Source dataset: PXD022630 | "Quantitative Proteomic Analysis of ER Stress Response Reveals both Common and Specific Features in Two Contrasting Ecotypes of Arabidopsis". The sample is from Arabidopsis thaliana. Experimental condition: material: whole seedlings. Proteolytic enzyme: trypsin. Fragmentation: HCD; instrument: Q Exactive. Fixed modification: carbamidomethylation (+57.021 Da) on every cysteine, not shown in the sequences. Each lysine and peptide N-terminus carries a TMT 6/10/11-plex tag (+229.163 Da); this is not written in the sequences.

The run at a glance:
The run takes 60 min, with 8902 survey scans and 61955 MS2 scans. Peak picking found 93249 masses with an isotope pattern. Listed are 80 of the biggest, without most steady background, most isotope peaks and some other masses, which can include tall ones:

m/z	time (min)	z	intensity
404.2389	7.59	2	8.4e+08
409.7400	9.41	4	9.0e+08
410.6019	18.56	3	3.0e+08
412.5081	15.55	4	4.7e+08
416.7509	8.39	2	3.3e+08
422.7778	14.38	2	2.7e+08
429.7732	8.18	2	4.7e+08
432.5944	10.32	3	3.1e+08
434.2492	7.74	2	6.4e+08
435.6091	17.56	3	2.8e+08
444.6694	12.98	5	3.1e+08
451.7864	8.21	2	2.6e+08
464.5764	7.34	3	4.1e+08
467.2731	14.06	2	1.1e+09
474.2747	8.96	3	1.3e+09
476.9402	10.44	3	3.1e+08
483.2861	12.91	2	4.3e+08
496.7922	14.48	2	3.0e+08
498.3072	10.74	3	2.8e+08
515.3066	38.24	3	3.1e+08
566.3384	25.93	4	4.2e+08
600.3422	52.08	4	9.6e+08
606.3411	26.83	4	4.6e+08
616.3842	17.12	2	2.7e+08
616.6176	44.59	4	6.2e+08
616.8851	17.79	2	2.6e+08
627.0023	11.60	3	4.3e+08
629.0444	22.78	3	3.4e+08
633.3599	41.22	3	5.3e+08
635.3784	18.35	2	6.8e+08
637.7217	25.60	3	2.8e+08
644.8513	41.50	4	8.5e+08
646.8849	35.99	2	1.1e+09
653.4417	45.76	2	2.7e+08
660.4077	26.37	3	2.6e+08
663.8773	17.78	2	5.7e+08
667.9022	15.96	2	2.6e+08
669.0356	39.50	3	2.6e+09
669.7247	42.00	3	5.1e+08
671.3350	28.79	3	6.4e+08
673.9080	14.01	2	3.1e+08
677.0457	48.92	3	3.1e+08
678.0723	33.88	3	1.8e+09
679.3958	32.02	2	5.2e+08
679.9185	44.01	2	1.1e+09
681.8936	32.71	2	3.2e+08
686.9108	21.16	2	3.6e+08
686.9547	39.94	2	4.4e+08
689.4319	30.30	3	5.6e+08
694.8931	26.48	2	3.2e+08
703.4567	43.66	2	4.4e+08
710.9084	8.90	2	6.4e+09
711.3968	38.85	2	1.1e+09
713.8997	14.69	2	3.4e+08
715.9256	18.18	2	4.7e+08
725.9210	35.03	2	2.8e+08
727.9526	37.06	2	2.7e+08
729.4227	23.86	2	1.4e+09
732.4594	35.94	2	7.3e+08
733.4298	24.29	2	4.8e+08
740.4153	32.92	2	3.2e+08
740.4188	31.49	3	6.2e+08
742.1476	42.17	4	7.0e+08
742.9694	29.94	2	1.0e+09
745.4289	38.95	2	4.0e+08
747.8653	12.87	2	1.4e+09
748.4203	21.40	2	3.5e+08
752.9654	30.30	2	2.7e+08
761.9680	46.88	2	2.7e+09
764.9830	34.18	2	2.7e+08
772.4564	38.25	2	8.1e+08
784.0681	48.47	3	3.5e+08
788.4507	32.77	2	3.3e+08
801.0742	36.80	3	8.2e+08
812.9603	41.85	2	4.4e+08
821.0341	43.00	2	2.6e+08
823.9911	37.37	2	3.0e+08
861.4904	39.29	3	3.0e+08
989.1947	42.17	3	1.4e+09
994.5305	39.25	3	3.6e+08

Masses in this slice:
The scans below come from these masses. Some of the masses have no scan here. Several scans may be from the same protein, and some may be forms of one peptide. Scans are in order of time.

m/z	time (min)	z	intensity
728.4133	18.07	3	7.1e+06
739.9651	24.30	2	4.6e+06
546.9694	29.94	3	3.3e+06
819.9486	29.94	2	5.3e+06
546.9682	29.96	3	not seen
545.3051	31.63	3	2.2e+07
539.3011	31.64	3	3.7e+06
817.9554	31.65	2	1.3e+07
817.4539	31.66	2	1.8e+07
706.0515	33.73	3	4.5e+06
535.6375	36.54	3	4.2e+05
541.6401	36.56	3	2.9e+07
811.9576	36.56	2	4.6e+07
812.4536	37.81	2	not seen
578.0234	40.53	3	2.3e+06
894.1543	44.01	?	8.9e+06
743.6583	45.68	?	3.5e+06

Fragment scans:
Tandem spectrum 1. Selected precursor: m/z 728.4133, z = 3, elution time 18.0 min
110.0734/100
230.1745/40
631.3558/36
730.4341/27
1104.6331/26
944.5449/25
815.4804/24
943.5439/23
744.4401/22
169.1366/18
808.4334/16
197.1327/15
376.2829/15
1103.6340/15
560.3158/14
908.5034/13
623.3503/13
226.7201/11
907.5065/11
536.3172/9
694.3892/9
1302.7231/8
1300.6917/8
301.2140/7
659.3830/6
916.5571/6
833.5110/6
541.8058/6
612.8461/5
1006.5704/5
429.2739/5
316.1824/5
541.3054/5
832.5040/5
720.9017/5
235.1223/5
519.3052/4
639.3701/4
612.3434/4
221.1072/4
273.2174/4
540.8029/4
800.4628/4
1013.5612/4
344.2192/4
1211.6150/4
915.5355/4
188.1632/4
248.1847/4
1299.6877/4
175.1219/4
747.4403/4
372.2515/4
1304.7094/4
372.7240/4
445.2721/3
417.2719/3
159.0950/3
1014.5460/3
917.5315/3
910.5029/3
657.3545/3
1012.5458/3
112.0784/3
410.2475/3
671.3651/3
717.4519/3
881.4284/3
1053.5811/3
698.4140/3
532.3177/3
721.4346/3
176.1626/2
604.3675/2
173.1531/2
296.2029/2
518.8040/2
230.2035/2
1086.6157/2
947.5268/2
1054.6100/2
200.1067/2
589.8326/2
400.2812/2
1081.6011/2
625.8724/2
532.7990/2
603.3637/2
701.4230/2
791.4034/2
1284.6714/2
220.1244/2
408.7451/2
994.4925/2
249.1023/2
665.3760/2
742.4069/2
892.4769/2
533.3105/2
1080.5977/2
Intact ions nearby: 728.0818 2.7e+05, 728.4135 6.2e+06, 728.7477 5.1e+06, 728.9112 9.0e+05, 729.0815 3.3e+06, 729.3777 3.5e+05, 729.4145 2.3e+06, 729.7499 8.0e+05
Peptide: AAGMALAQHPVVNASCK
Probability: 0.99
Alternative assignments: none
Protein: Dihydrolipoyllysine-residue acetyltransferase component 4 of pyruvate dehydrogenase complex, chloroplastic (LTA2, Q9SQI8)
What each peak is:
* 110.0734 = immonium H
* 169.1366 = PV-CO internal
* 197.1327 = PV internal
* 200.1067 = AQ internal
* 230.1745 = intact tag
* 235.1223 = HP internal
* 273.2174 = a1+
* 296.2029 = PVV internal
* 301.2140 = b1+
* 372.2515 = b2+
* 376.2829 = y1+
* 410.2475 = PVVN internal
* 429.2739 = b3+
* 532.3177 = a4+
* 536.3172 = y2+
* 540.8029 = b9++
* 541.3054 = b9++ isotope
* 541.8058 = b9++ 2nd isotope
* 560.3158 = b4+
* 603.3637 = a5+
* 623.3503 = y3+
* 631.3558 = b5+
* 694.3892 = y4+
* 744.4401 = b6+
* 791.4034 = y5-NH3+
* 808.4334 = y5+
* 815.4804 = b7+
* 907.5065 = y6+
* 915.5355 = a8+
* 943.5439 = b8+
* 944.5449 = b8+ isotope
* 1006.5704 = y7+
* 1080.5977 = b9+
* 1081.6011 = b9+ isotope
* 1103.6340 = y8+

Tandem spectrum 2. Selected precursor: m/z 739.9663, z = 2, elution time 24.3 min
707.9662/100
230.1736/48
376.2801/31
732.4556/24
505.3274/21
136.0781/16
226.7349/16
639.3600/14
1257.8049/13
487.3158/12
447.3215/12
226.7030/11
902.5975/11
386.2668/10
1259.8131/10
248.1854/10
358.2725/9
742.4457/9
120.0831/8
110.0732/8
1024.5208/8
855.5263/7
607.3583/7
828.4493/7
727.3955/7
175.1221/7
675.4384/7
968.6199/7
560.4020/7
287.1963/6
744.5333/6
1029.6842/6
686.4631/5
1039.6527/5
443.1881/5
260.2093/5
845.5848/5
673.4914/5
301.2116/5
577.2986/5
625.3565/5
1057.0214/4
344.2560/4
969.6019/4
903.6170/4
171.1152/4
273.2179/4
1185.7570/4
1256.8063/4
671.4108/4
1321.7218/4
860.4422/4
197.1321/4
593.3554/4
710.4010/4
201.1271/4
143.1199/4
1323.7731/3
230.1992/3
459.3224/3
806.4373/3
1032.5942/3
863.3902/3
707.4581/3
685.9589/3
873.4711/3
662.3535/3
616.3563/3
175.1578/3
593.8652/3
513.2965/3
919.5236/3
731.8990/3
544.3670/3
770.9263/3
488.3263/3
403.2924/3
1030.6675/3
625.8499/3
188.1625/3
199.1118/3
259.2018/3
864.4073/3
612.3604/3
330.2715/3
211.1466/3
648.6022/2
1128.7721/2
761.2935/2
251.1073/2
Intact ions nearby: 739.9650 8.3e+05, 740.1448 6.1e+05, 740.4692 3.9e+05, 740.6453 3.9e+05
Peptide: GVTM[+15.9949]TALLAK
Probability: 0.99
Alternative assignments: none
Protein: Dihydrolipoyllysine-residue acetyltransferase component 4 of pyruvate dehydrogenase complex, chloroplastic (LTA2, Q9SQI8) (or a close relative)
What each peak is:
* 230.1736 = intact tag
* 259.2018 = a1+
* 287.1963 = b1+
* 358.2725 = a2+
* 376.2801 = y1+
* 386.2668 = b2+
* 447.3215 = y2+
* 459.3224 = a3+
* 487.3158 = b3+
* 488.3263 = b3+ isotope
* 560.4020 = y3+
* 616.3563 = b4-H2O+
* 671.4108 = b5-CH4SO+
* 673.4914 = y4+
* 707.9662 = precursor-CH4SO++
* 742.4457 = b6-CH4SO+
* 744.5333 = y5+
* 806.4373 = b6+
* 845.5848 = y6+
* 855.5263 = b7-CH4SO+
* 919.5236 = b7+
* 968.6199 = b8-CH4SO+
* 1032.5942 = b8+
* 1039.6527 = b9-CH4SO+

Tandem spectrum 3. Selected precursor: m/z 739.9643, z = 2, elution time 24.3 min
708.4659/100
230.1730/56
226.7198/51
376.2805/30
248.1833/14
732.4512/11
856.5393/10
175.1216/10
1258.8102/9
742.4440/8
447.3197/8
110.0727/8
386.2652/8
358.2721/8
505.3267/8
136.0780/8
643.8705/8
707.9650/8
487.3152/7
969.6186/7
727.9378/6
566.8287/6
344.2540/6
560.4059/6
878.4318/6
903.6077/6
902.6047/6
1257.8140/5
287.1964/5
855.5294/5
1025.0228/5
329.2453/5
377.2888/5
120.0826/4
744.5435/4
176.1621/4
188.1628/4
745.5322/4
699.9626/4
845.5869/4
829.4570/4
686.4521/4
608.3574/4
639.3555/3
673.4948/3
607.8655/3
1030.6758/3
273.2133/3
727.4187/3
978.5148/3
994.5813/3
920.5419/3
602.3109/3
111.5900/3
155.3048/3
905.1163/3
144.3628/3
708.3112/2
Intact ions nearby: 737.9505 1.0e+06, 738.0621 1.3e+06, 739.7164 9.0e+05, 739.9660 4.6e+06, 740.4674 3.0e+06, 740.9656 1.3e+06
Same precursor as scan 2 and at about the same time. Recurring here: that scan's b2+, b3+, y1+, y2+, y3+, y4+, y5+ and y6+.
Peptide: GVTM[+15.9949]TALLAK
Probability: 0.99
Alternative assignments: none
Protein: Dihydrolipoyllysine-residue acetyltransferase component 4 of pyruvate dehydrogenase complex, chloroplastic (LTA2, Q9SQI8) (or a close relative)
What each peak is:
* 230.1730 = intact tag
* 287.1964 = b1+
* 358.2721 = a2+
* 376.2805 = y1+
* 377.2888 = y1+ isotope
* 386.2652 = b2+
* 447.3197 = y2+
* 487.3152 = b3+
* 560.4059 = y3+
* 673.4948 = y4+
* 707.9650 = precursor-CH4SO++
* 742.4440 = b6-CH4SO+
* 744.5435 = y5+
* 845.5869 = y6+
* 855.5294 = b7-CH4SO+

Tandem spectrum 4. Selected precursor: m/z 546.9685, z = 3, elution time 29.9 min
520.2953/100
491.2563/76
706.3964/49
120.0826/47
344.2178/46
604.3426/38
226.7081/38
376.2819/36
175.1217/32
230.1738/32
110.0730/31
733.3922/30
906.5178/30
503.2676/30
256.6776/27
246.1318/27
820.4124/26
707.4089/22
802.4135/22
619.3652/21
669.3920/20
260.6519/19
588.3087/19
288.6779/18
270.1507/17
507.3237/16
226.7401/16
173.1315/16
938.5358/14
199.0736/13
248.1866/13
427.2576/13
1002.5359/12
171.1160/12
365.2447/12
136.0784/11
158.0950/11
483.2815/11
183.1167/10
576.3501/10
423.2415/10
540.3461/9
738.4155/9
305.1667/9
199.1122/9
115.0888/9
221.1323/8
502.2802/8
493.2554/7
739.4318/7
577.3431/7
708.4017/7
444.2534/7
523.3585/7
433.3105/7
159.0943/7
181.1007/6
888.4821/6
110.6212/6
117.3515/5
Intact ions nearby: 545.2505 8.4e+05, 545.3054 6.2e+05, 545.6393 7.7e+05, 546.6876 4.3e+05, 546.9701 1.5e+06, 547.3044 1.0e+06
Peptide: NM[+15.9949]IESLSVPTFR
Probability: 0.99
Alternative assignments: none
Protein: Dihydrolipoyllysine-residue acetyltransferase component 4 of pyruvate dehydrogenase complex, chloroplastic (LTA2, Q9SQI8)
What each peak is:
* 120.0826 = immonium F
* 158.0950 = y1-NH3+
* 171.1160 = PT-CO internal
* 175.1217 = y1+
* 181.1007 = PT-H2O internal
* 199.1122 = PT internal
* 230.1738 = intact tag
* 260.6519 = y4++
* 305.1667 = y2-NH3+
* 344.2178 = b1+
* 423.2415 = y3+
* 427.2576 = b2-CH4SO+
* 491.2563 = b2+
* 502.2802 = y4-H2O+
* 503.2676 = y4-NH3+
* 520.2953 = y4+
* 540.3461 = b3-CH4SO+
* 576.3501 = a3+
* 604.3426 = b3+
* 619.3652 = y5+
* 669.3920 = b4-CH4SO+
* 706.3964 = y6+
* 707.4089 = y6+ isotope
* 708.4017 = y6+ 2nd isotope
* 733.3922 = b4+
* 802.4135 = b5-H2O+
* 820.4124 = b5+
* 906.5178 = y8+
* 1002.5359 = b7-H2O+

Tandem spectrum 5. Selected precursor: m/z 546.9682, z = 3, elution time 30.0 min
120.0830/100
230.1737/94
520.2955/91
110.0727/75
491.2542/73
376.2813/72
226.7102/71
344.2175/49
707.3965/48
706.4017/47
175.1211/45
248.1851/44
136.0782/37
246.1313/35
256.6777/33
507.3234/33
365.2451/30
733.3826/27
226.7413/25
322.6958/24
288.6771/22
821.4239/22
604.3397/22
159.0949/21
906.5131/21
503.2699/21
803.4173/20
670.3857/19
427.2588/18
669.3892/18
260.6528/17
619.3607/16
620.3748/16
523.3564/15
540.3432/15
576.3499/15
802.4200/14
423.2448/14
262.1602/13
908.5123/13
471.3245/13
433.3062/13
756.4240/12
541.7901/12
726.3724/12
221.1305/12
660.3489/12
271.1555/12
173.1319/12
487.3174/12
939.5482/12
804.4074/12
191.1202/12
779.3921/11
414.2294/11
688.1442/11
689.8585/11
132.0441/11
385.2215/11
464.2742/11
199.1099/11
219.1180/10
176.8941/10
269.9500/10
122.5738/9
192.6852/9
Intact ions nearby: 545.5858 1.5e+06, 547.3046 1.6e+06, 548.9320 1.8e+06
The same precursor as scan 4 and at about the same time. Shared peaks include scan 4's b4+, y1+, y3+, y4+, y4++, y5+, y6+ and y8+.
Peptide: NM[+15.9949]IESLSVPTFR
Probability: 0.99
Alternative assignments: none
Protein: Dihydrolipoyllysine-residue acetyltransferase component 4 of pyruvate dehydrogenase complex, chloroplastic (LTA2, Q9SQI8)
What each peak is:
* 120.0830 = immonium F
* 175.1211 = y1+
* 230.1737 = intact tag
* 260.6528 = y4++
* 344.2175 = b1+
* 423.2448 = y3+
* 427.2588 = b2-CH4SO+
* 491.2542 = b2+
* 503.2699 = y4-NH3+
* 520.2955 = y4+
* 540.3432 = b3-CH4SO+
* 576.3499 = a3+
* 604.3397 = b3+
* 619.3607 = y5+
* 669.3892 = b4-CH4SO+
* 706.4017 = y6+
* 733.3826 = b4+
* 756.4240 = b5-CH4SO+
* 906.5131 = y8+

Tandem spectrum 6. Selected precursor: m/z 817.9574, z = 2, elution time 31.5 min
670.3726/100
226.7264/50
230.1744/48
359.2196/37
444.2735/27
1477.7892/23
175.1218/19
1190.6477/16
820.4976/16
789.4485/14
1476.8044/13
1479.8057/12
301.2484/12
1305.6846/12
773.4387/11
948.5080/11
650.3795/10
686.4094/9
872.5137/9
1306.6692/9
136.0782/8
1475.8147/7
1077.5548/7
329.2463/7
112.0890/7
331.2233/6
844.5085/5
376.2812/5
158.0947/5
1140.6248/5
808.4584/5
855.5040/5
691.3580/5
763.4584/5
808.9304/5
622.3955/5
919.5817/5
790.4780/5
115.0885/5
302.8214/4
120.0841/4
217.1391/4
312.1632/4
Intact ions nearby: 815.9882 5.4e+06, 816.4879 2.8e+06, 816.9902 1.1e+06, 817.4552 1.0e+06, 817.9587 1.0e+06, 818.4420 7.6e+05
Peptide: VDIESVAGTGPFGR with an M+1 precursor
Probability: 0.99
Alternative assignments: none
Protein: Dihydrolipoyllysine-residue acetyltransferase component 4 of pyruvate dehydrogenase complex, chloroplastic (LTA2, Q9SQI8)
What each peak is:
* 112.0890 = immonium R-NH3
* 120.0841 = immonium F
* 158.0947 = y1-NH3+
* 175.1218 = y1+
* 230.1744 = intact tag
* 301.2484 = a1+
* 329.2463 = b1+
* 444.2735 = b2+
* 686.4094 = b4+
* 691.3580 = y7+
* 773.4387 = b5+
* 808.4584 = precursor-H2O++
* 808.9304 = precursor-NH3++
* 844.5085 = a6+
* 872.5137 = b6+
* 948.5080 = y10+
* 1077.5548 = y11+
* 1140.6248 = b10-H2O+
* 1190.6477 = y12+
* 1305.6846 = y13+
* 1306.6692 = y13+ isotope

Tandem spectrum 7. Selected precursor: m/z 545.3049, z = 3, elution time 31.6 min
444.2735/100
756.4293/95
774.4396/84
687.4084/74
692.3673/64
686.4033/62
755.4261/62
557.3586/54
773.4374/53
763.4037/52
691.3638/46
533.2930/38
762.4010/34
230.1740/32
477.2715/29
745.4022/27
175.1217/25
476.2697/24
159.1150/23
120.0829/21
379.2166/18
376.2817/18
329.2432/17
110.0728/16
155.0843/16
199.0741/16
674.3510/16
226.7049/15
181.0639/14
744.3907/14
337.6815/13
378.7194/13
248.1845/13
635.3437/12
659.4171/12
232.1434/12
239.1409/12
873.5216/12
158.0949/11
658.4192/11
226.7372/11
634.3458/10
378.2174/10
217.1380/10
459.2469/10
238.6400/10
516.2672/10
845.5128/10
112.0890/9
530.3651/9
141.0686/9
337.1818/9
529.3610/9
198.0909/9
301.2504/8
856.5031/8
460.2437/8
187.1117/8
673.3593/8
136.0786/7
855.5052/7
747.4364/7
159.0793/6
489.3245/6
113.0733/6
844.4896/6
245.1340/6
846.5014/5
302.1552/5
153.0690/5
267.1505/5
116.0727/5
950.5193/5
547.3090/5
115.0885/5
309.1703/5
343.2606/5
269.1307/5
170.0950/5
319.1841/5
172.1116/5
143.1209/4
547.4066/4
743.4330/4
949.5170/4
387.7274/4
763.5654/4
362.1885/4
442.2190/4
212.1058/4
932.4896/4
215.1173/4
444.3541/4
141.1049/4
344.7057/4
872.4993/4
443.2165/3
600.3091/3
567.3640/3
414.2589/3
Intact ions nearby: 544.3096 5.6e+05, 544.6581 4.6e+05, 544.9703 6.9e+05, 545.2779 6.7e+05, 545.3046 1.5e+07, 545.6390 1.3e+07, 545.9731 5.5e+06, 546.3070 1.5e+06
Peptide: VDIESVAGTGPFGR
Probability: 0.99
Alternative assignments: none
Protein: Dihydrolipoyllysine-residue acetyltransferase component 4 of pyruvate dehydrogenase complex, chloroplastic (LTA2, Q9SQI8)
What each peak is:
* 112.0890 = immonium R-NH3
* 120.0829 = immonium F
* 141.0686 = GT-H2O internal
* 155.0843 = GP internal
* 158.0949 = y1-NH3+
* 159.0793 = GT internal
* 159.1150 = SV-CO internal
* 175.1217 = y1+
* 187.1117 = SV internal
* 215.1173 = y2-NH3+
* 217.1380 = PF-CO internal
* 230.1740 = intact tag
* 232.1434 = y2+
* 238.6400 = y4++
* 245.1340 = PF internal
* 267.1505 = y5++
* 301.2504 = a1+
* 302.1552 = GPF internal
* 329.2432 = b1+
* 337.1818 = y7-H2O++
* 362.1885 = y3-NH3+
* 379.2166 = y3+
* 444.2735 = b2+
* 459.2469 = y4-NH3+
* 476.2697 = y4+
* 516.2672 = y5-NH3+
* 529.3610 = a3+
* 533.2930 = y5+
* 557.3586 = b3+
* 634.3458 = y6+
* 673.3593 = y7-H2O+
* 686.4033 = b4+
* 691.3638 = y7+
* 744.3907 = y8-H2O+
* 755.4261 = b5-H2O+
* 762.4010 = y8+
* 773.4374 = b5+
* 872.4993 = b6+

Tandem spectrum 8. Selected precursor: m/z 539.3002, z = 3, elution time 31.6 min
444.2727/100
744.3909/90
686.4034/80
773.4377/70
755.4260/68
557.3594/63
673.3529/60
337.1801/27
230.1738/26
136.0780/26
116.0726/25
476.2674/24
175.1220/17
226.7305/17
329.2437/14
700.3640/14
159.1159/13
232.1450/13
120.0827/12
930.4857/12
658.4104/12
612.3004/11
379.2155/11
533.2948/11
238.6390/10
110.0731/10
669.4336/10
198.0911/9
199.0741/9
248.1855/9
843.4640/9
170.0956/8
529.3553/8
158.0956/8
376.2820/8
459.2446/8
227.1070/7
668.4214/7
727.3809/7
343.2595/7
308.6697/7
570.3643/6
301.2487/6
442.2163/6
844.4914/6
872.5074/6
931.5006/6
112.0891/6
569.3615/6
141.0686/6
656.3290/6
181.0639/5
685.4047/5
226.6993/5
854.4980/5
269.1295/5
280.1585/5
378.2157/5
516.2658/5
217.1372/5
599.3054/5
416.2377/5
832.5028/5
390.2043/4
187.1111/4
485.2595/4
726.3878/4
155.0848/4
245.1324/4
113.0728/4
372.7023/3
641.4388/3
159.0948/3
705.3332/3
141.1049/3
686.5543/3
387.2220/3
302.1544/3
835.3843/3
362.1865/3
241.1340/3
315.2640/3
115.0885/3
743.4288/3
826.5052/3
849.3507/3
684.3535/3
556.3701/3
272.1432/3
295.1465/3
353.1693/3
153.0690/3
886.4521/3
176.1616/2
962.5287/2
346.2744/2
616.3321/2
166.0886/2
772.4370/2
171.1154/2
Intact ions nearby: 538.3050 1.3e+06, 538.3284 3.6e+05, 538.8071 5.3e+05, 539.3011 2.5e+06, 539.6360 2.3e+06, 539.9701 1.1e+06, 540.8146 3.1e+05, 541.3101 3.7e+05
Relative to scan 7, this peptide measures about 18.01 Da lighter. Shared peaks include that scan's b5+, b6+, y1+, y2+, y3+, y4+, y4++ and y5+. Shifted by that mass: that scan's y6+ to 616.3321, y7+ to 673.3529, y8+ to 744.3909.
Peptide: VDIESVAGT[-18.0106]GPFGR
Probability: 0.90
Alternative assignments: none
Protein: Dihydrolipoyllysine-residue acetyltransferase component 4 of pyruvate dehydrogenase complex, chloroplastic (LTA2, Q9SQI8)
What each peak is:
* 112.0891 = immonium R-NH3
* 113.0728 = GT[-18.0106]-CO internal
* 120.0827 = immonium F
* 141.0686 = GT[-18.0106] internal
* 155.0848 = GP internal
* 158.0956 = y1-NH3+
* 159.1159 = SV-CO internal
* 171.1154 = VA internal
* 175.1220 = y1+
* 187.1111 = SV internal
* 198.0911 = GT[-18.0106]G internal
* 217.1372 = PF-CO internal
* 230.1738 = intact tag
* 232.1450 = y2+
* 238.6390 = y4++
* 245.1324 = PF internal
* 269.1295 = AGT[-18.0106]G internal
* 295.1465 = GT[-18.0106]GP internal
* 301.2487 = a1+
* 302.1544 = GPF internal
* 308.6697 = y6++
* 329.2437 = b1+
* 337.1801 = y7++
* 362.1865 = y3-NH3+
* 372.7023 = y8++
* 379.2155 = y3+
* 444.2727 = b2+
* 459.2446 = y4-NH3+
* 476.2674 = y4+
* 516.2658 = y5-NH3+
* 533.2948 = y5+
* 557.3594 = b3+
* 599.3054 = y6-NH3+
* 616.3321 = y6+
* 656.3290 = y7-NH3+
* 658.4104 = a4+
* 673.3529 = y7+
* 686.4034 = b4+
* 726.3878 = y8-H2O+
* 744.3909 = y8+
* 755.4260 = b5-H2O+
* 773.4377 = b5+
* 843.4640 = y9+
* 854.4980 = b6-H2O+
* 872.5074 = b6+
* 930.4857 = y10+
* 931.5006 = y10+ isotope

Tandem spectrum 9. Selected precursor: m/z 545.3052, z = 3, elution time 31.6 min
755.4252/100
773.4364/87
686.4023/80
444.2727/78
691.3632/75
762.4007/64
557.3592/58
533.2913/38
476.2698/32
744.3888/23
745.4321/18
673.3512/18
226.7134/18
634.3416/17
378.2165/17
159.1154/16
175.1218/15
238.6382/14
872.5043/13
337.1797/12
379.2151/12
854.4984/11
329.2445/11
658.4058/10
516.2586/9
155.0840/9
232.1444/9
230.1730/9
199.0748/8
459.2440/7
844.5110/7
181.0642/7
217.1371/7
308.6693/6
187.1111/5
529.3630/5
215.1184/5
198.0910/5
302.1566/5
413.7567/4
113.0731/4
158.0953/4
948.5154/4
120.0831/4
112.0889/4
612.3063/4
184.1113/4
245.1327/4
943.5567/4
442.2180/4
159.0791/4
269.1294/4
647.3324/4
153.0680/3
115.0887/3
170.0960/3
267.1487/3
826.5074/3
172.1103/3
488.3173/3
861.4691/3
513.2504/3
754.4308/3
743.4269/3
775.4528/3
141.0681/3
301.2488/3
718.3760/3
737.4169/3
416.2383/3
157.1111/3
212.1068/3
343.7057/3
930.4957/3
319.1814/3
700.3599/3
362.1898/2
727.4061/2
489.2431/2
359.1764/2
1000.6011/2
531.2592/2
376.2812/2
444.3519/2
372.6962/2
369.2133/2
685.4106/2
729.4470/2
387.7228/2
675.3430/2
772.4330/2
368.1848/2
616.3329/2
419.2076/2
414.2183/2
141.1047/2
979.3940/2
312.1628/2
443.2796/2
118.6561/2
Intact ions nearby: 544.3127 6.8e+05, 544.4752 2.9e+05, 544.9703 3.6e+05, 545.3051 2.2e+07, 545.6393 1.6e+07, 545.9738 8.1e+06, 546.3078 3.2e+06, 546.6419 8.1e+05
Same precursor as scan 7 and at about the same time. Shared peaks include that scan's y3+, y4+, y4++, y5+, y5++, y6+, y7+ and y8+.
Peptide: VDIESVAGTGPFGR
Probability: 0.99
Alternative assignments: none
Protein: Dihydrolipoyllysine-residue acetyltransferase component 4 of pyruvate dehydrogenase complex, chloroplastic (LTA2, Q9SQI8)
What each peak is:
* 112.0889 = immonium R-NH3
* 120.0831 = immonium F
* 141.0681 = GT-H2O internal
* 155.0840 = GP internal
* 157.1111 = y1-H2O+
* 158.0953 = y1-NH3+
* 159.0791 = GT internal
* 159.1154 = SV-CO internal
* 175.1218 = y1+
* 187.1111 = SV internal
* 215.1184 = y2-NH3+
* 217.1371 = PF-CO internal
* 230.1730 = intact tag
* 232.1444 = y2+
* 238.6382 = y4++
* 245.1327 = PF internal
* 267.1487 = y5++
* 301.2488 = a1+
* 302.1566 = GPF internal
* 308.6693 = y6-H2O++
* 329.2445 = b1+
* 337.1797 = y7-H2O++
* 359.1764 = GPFG internal
* 362.1898 = y3-NH3+
* 372.6962 = y8-H2O++
* 379.2151 = y3+
* 444.2727 = b2+
* 459.2440 = y4-NH3+
* 476.2698 = y4+
* 529.3630 = a3+
* 533.2913 = y5+
* 557.3592 = b3+
* 616.3329 = y6-H2O+
* 634.3416 = y6+
* 658.4058 = a4+
* 673.3512 = y7-H2O+
* 686.4023 = b4+
* 691.3632 = y7+
* 744.3888 = y8-H2O+
* 745.4321 = a5+
* 755.4252 = b5-H2O+
* 762.4007 = y8+
* 773.4364 = b5+
* 844.5110 = a6+
* 854.4984 = b6-H2O+
* 861.4691 = y9+
* 872.5043 = b6+
* 930.4957 = y10-H2O+

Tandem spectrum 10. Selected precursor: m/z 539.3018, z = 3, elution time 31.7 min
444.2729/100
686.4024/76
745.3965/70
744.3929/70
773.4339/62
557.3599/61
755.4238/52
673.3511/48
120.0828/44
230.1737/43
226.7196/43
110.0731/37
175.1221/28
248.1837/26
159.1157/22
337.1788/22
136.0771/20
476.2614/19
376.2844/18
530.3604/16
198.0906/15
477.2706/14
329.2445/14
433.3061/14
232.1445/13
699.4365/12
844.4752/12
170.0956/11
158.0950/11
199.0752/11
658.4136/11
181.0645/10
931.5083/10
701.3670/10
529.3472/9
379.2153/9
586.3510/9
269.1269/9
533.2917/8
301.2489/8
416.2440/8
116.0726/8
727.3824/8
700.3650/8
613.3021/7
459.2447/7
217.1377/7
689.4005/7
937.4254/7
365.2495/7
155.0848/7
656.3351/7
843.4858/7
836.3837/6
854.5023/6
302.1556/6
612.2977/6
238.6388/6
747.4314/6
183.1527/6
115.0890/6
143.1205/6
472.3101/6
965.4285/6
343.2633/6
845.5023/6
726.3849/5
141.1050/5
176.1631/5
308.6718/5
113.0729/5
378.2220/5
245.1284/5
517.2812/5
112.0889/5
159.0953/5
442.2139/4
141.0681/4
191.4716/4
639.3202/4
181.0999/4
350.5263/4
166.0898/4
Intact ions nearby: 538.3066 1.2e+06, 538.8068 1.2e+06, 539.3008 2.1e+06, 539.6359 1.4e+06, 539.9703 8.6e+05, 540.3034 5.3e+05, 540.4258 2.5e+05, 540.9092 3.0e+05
The same precursor as scan 8 and at about the same time. The peaks in common include that scan's y2+, y3+, y4++, y5+, y6++, y7+, y7++ and y8+.
Peptide: VDIESVAGT[-18.0106]GPFGR
Probability: 0.90
Alternative assignments: none
Protein: Dihydrolipoyllysine-residue acetyltransferase component 4 of pyruvate dehydrogenase complex, chloroplastic (LTA2, Q9SQI8)
What each peak is:
* 112.0889 = immonium R-NH3
* 113.0729 = GT[-18.0106]-CO internal
* 120.0828 = immonium F
* 141.0681 = GT[-18.0106] internal
* 155.0848 = GP internal
* 158.0950 = y1-NH3+
* 175.1221 = y1+
* 198.0906 = GT[-18.0106]G internal
* 217.1377 = PF-CO internal
* 230.1737 = intact tag
* 232.1445 = y2+
* 238.6388 = y4++
* 245.1284 = PF internal
* 269.1269 = AGT[-18.0106]G internal
* 301.2489 = a1+
* 302.1556 = GPF internal
* 308.6718 = y6++
* 329.2445 = b1+
* 337.1788 = y7++
* 379.2153 = y3+
* 444.2729 = b2+
* 459.2447 = y4-NH3+
* 533.2917 = y5+
* 557.3599 = b3+
* 658.4136 = a4+
* 673.3511 = y7+
* 686.4024 = b4+
* 726.3849 = y8-H2O+
* 744.3929 = y8+
* 755.4238 = b5-H2O+
* 773.4339 = b5+
* 854.5023 = b6-H2O+

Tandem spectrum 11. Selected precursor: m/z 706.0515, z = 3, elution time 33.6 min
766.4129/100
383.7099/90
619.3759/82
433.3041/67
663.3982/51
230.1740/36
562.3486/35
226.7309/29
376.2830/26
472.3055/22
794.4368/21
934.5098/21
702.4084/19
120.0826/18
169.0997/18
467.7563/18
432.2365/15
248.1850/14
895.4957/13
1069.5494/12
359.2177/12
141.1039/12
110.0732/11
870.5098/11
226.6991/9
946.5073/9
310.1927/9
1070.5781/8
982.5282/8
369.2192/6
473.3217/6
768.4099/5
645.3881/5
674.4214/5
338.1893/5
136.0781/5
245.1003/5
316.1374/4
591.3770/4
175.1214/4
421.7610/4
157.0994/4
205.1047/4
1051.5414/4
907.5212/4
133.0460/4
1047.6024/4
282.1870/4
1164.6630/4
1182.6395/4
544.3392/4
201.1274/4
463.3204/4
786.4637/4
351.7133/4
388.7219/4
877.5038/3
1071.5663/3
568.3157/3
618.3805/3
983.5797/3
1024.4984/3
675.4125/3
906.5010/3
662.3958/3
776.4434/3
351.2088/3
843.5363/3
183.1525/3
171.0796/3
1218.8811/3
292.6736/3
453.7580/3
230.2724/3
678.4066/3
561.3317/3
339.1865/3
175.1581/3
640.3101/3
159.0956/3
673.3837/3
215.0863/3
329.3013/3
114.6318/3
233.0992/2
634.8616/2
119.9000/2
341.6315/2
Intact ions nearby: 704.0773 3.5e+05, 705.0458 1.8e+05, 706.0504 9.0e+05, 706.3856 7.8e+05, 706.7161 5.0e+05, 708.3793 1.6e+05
Peptide: EIFM[+15.9949]PALSSTMTEGK
Probability: 0.99
Alternative assignments: none
Protein: Dihydrolipoyllysine-residue acetyltransferase component 4 of pyruvate dehydrogenase complex, chloroplastic (LTA2, Q9SQI8) (or a close relative)
What each peak is:
* 120.0826 = immonium F
* 141.1039 = PA-CO internal
* 169.0997 = PA internal
* 201.1274 = LS internal
* 205.1047 = TM-CO internal
* 215.0863 = TM-H2O internal
* 230.1740 = intact tag
* 233.0992 = TM internal
* 245.1003 = M[+15.9949]P internal
* 282.1870 = PAL internal
* 316.1374 = M[+15.9949]PA internal
* 359.2177 = b1+
* 369.2192 = PALS internal
* 376.2830 = y1+
* 388.7219 = y5-H2O++
* 433.3041 = y2+
* 472.3055 = b2+
* 544.3392 = y3-H2O+
* 562.3486 = y3+
* 591.3770 = a3+
* 619.3759 = b3+
* 645.3881 = y4-H2O+
* 663.3982 = y4+
* 702.4084 = b4-CH4SO+
* 766.4129 = b4+
* 776.4434 = y5-H2O+
* 794.4368 = y5+
* 870.5098 = b6-CH4SO+
* 895.4957 = y6+
* 906.5010 = a6+
* 934.5098 = b6+
* 982.5282 = y7+
* 983.5797 = b7-CH4SO+
* 1047.6024 = b7+
* 1051.5414 = y8-H2O+
* 1069.5494 = y8+
* 1182.6395 = y9+

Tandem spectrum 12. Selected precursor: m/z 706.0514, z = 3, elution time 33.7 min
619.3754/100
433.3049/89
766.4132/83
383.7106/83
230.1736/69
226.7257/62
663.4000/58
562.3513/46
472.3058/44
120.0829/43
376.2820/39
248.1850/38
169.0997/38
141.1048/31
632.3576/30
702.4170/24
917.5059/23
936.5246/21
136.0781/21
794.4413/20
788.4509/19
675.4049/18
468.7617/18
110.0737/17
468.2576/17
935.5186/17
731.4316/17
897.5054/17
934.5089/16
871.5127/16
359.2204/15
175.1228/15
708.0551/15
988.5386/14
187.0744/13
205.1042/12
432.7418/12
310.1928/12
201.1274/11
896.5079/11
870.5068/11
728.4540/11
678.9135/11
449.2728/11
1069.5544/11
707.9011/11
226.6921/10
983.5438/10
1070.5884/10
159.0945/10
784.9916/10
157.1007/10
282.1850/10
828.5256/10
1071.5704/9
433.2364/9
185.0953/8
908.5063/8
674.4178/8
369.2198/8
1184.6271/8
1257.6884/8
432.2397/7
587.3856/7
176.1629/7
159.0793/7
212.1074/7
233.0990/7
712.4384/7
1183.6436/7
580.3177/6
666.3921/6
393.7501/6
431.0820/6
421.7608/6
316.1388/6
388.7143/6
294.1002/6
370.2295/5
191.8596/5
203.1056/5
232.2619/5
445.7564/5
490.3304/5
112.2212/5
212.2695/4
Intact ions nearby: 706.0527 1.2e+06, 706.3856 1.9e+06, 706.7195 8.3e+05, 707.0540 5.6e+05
Same precursor as scan 11 and at about the same time. The peaks in common include that scan's b4+, b6+, y1+, y2+, y3+, y4+, y5+ and y8+.
Peptide: EIFM[+15.9949]PALSSTMTEGK
Probability: 0.99
Alternative assignments: none
Protein: Dihydrolipoyllysine-residue acetyltransferase component 4 of pyruvate dehydrogenase complex, chloroplastic (LTA2, Q9SQI8) (or a close relative)
What each peak is:
* 120.0829 = immonium F
* 230.1736 = intact tag
* 282.1850 = PAL internal
* 316.1388 = M[+15.9949]PA internal
* 359.2204 = b1+
* 369.2198 = PALS internal
* 376.2820 = y1+
* 433.3049 = y2+
* 472.3058 = b2+
* 562.3513 = y3+
* 619.3754 = b3+
* 663.4000 = y4+
* 702.4170 = b4-CH4SO+
* 766.4132 = b4+
* 794.4413 = y5+
* 870.5068 = b6-CH4SO+
* 934.5089 = b6+
* 935.5186 = b6+ isotope
* 1069.5544 = y8+

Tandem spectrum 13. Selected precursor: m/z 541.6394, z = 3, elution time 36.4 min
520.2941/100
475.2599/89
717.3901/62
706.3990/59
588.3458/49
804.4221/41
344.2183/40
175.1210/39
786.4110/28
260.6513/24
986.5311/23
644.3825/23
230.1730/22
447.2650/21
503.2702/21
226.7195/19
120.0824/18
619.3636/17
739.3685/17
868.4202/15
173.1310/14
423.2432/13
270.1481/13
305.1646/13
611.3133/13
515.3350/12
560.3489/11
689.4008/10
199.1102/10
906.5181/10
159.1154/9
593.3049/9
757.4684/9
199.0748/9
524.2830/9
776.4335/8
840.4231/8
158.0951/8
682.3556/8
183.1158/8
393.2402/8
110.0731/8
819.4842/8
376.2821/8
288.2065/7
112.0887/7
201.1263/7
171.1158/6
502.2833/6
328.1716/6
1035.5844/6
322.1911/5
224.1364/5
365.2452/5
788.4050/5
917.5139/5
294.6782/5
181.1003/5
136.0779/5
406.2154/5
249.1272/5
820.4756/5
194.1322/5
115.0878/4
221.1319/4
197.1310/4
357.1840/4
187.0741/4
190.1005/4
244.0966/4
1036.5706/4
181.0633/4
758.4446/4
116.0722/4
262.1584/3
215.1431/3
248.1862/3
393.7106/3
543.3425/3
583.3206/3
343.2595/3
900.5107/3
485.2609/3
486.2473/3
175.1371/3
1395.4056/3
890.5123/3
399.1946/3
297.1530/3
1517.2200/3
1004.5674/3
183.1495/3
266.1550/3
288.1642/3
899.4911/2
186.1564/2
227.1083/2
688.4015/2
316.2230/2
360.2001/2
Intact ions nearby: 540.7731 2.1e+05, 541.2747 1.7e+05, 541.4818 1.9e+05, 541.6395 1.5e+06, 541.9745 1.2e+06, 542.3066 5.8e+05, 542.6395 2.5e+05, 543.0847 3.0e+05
Relative to scan 5, this peptide measures about 15.99 Da lighter. The peaks in common include that scan's b1+, y1+, y3+, y4+, y4++, y5+, y6+ and y8+. Shifted by that mass: that scan's b2+ to 475.2599, b3+ to 588.3458, b4+ to 717.3901.
Peptide: NMIESLSVPTFR
Probability: 0.99
Alternative assignments: none
Protein: Dihydrolipoyllysine-residue acetyltransferase component 4 of pyruvate dehydrogenase complex, chloroplastic (LTA2, Q9SQI8)
What each peak is:
* 112.0887 = immonium R-NH3
* 120.0824 = immonium F
* 158.0951 = y1-NH3+
* 171.1158 = PT-CO internal
* 173.1310 = SL-CO internal
* 175.1210 = y1+
* 181.1003 = PT-H2O internal
* 183.1158 = SL-H2O internal
* 197.1310 = VP internal
* 199.1102 = PT internal
* 201.1263 = SL internal
* 221.1319 = TF-CO internal
* 230.1730 = intact tag
* 249.1272 = TF internal
* 260.6513 = y4++
* 270.1481 = SLS-H2O internal
* 288.1642 = SLS internal
* 305.1646 = y2-NH3+
* 316.2230 = a1+
* 322.1911 = y2+
* 344.2183 = b1+
* 406.2154 = y3-NH3+
* 423.2432 = y3+
* 447.2650 = a2+
* 475.2599 = b2+
* 502.2833 = y4-H2O+
* 503.2702 = y4-NH3+
* 520.2941 = y4+
* 560.3489 = a3+
* 588.3458 = b3+
* 619.3636 = y5+
* 689.4008 = a4+
* 706.3990 = y6+
* 717.3901 = b4+
* 776.4335 = a5+
* 786.4110 = b5-H2O+
* 804.4221 = b5+
* 819.4842 = y7+
* 820.4756 = y7+ isotope
* 899.4911 = b6-H2O+
* 906.5181 = y8+
* 917.5139 = b6+
* 986.5311 = b7-H2O+

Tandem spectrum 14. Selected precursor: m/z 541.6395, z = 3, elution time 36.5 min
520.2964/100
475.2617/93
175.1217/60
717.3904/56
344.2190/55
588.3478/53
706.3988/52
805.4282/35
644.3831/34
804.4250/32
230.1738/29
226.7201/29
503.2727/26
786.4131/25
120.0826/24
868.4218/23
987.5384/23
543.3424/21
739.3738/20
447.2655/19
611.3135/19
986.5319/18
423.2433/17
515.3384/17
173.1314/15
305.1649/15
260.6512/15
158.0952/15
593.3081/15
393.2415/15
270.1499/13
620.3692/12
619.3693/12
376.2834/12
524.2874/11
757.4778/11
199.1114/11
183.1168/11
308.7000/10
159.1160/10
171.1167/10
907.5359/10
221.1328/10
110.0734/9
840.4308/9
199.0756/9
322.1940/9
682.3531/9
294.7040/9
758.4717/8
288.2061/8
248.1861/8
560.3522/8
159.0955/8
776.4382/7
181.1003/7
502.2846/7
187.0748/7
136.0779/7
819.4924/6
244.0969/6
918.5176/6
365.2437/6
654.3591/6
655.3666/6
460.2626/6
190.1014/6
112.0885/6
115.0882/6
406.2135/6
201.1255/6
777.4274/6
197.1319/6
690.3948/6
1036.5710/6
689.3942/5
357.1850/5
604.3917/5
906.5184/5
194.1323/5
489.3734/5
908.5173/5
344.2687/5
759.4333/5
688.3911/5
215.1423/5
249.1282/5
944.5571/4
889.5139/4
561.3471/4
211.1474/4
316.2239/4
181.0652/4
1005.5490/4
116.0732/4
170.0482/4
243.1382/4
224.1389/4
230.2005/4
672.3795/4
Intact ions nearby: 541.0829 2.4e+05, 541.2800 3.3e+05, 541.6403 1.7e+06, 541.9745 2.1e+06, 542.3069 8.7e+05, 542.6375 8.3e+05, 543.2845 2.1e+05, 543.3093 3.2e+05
The same precursor as scan 13 and at about the same time. Recurring here: that scan's y2+, y3+, y4+, y4++, y5+, y6+, y7+ and y8+.
Peptide: NMIESLSVPTFR
Probability: 0.99
Alternative assignments: none
Protein: Dihydrolipoyllysine-residue acetyltransferase component 4 of pyruvate dehydrogenase complex, chloroplastic (LTA2, Q9SQI8)
What each peak is:
* 112.0885 = immonium R-NH3
* 120.0826 = immonium F
* 158.0952 = y1-NH3+
* 171.1167 = PT-CO internal
* 173.1314 = SL-CO internal
* 175.1217 = y1+
* 181.1003 = PT-H2O internal
* 183.1168 = SL-H2O internal
* 197.1319 = VP internal
* 199.1114 = PT internal
* 201.1255 = SL internal
* 215.1423 = IE-CO internal
* 221.1328 = TF-CO internal
* 230.1738 = intact tag
* 243.1382 = IE internal
* 249.1282 = TF internal
* 260.6512 = y4++
* 305.1649 = y2-NH3+
* 316.2239 = a1+
* 322.1940 = y2+
* 344.2190 = b1+
* 406.2135 = y3-NH3+
* 423.2433 = y3+
* 447.2655 = a2+
* 475.2617 = b2+
* 502.2846 = y4-H2O+
* 503.2727 = y4-NH3+
* 520.2964 = y4+
* 560.3522 = a3+
* 561.3471 = a3+ isotope
* 588.3478 = b3+
* 619.3693 = y5+
* 688.3911 = y6-H2O+
* 689.3942 = a4+
* 706.3988 = y6+
* 717.3904 = b4+
* 776.4382 = a5+
* 786.4131 = b5-H2O+
* 804.4250 = b5+
* 819.4924 = y7+
* 906.5184 = y8+
* 986.5319 = b7-H2O+

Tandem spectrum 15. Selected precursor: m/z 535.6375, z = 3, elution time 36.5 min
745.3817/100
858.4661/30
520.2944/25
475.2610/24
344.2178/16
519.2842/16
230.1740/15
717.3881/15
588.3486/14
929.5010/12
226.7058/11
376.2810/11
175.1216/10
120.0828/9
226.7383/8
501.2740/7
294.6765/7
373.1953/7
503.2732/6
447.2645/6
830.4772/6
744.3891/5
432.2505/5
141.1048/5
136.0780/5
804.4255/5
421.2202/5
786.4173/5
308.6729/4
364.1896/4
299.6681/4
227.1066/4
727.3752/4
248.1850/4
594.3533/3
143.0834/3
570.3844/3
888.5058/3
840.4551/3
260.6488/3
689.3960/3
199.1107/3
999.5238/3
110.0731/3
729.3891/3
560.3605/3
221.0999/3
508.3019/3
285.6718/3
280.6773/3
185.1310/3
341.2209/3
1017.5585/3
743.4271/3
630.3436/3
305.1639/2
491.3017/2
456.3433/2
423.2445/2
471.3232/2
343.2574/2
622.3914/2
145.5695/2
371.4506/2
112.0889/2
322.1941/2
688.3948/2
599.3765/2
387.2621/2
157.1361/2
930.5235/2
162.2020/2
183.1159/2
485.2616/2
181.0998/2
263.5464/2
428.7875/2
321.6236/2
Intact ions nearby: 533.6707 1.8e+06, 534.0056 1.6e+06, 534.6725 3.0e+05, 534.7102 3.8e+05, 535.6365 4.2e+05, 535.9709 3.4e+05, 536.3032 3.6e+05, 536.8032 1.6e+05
Relative to scan 13, this peptide measures about 18.01 Da lighter. Recurring here: that scan's b3+, b4+, b5+, y1+, y2+, y3+, y4+ and y4++. Shifted by that mass: scan 13's y6+ to 688.3948, y8+ to 888.5058.
Peptide: NMIESLS[-18.0106]VPTFR
Probability: 0.80
Alternative assignments: another sequence or form [0.20]
Protein: Dihydrolipoyllysine-residue acetyltransferase component 4 of pyruvate dehydrogenase complex, chloroplastic (LTA2, Q9SQI8), if the peptide is right
What each peak is:
* 112.0889 = immonium R-NH3
* 120.0828 = immonium F
* 175.1216 = y1+
* 230.1740 = intact tag
* 260.6488 = y4++
* 305.1639 = y2-NH3+
* 322.1941 = y2+
* 344.2178 = b1+
* 423.2445 = y3+
* 447.2645 = a2+
* 475.2610 = b2+
* 503.2732 = y4-NH3+
* 520.2944 = y4+
* 560.3605 = a3+
* 588.3486 = b3+
* 688.3948 = y6+
* 689.3960 = a4+
* 717.3881 = b4+
* 786.4173 = b5-H2O+
* 804.4255 = b5+
* 888.5058 = y8+
* 999.5238 = y9-H2O+
* 1017.5585 = y9+

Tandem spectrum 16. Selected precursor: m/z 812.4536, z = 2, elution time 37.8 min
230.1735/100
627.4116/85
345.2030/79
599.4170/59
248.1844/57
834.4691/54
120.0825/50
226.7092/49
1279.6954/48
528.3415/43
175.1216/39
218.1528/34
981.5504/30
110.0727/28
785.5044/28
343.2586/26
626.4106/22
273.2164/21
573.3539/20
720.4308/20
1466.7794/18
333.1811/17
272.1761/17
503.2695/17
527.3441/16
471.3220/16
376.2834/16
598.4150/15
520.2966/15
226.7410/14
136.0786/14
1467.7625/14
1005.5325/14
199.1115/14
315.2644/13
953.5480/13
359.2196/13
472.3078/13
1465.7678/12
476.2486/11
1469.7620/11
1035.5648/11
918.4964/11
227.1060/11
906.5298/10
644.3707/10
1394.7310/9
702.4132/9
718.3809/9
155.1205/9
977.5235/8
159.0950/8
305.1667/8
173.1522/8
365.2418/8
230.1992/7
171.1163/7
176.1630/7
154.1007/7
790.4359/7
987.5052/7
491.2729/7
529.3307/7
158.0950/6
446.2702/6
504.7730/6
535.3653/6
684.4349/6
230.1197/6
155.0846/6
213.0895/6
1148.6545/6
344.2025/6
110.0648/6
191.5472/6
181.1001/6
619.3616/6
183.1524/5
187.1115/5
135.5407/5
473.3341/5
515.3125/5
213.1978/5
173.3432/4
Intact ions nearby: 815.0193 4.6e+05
Compared with scan 14, this peptide measures about 1.00 Da heavier. Shared peaks include scan 14's y1+, y4+, y5+ and y8+. Moved by the same mass: scan 14's b2+ to 476.2486, b4+ to 718.3809.
Peptide: N[+0.9840]MIESLSVPTFR
Probability: 0.99
Alternative assignments: none
Protein: Dihydrolipoyllysine-residue acetyltransferase component 4 of pyruvate dehydrogenase complex, chloroplastic (LTA2, Q9SQI8)
What each peak is:
* 120.0825 = immonium F
* 158.0950 = y1-NH3+
* 175.1216 = y1+
* 230.1735 = intact tag
* 305.1667 = y2-NH3+
* 345.2030 = b1+
* 476.2486 = b2+
* 503.2695 = y4-NH3+
* 520.2966 = y4+
* 619.3616 = y5+
* 718.3809 = b4+
* 906.5298 = y8+
* 918.4964 = b6+
* 977.5235 = a7+
* 1005.5325 = b7+
* 1035.5648 = y9+
* 1148.6545 = y10+
* 1279.6954 = y11+

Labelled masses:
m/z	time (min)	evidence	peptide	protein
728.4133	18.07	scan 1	AAGMALAQHPVVNASCK	LTA2
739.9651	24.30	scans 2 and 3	GVTM[+15.9949]TALLAK	LTA2 (or a close relative)
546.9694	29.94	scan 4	NM[+15.9949]IESLSVPTFR	LTA2
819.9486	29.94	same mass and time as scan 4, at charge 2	NM[+15.9949]IESLSVPTFR	LTA2
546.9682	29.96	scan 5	NM[+15.9949]IESLSVPTFR	LTA2
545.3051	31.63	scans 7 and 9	VDIESVAGTGPFGR	LTA2
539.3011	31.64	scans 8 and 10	VDIESVAGT[-18.0106]GPFGR	LTA2
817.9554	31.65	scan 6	VDIESVAGTGPFGR with an M+1 precursor	LTA2
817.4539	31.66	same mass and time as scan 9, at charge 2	VDIESVAGTGPFGR	LTA2
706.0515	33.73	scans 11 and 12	EIFM[+15.9949]PALSSTMTEGK	LTA2 (or a close relative)
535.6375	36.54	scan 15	NMIESLS[-18.0106]VPTFR (uncertain)	LTA2, if the peptide is right
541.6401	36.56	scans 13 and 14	NMIESLSVPTFR	LTA2
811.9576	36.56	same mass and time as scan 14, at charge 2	NMIESLSVPTFR	LTA2
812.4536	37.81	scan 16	N[+0.9840]MIESLSVPTFR	LTA2
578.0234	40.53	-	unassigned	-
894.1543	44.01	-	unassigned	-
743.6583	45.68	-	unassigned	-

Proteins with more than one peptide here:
- Scans 1, 2, 3, 4, 5, 6, 7, 8, 9, 10, 11, 12, 13, 14 and 16: 5 peptides of Dihydrolipoyllysine-residue acetyltransferase component 4 of pyruvate dehydrogenase complex, chloroplastic (LTA2, Q9SQI8). These scans cover residues 57-71, 201-214, 274-285 and 306-332 of its 480 residues. 2 of the peptides could also come from a close relative. Scan 15 may belong here too.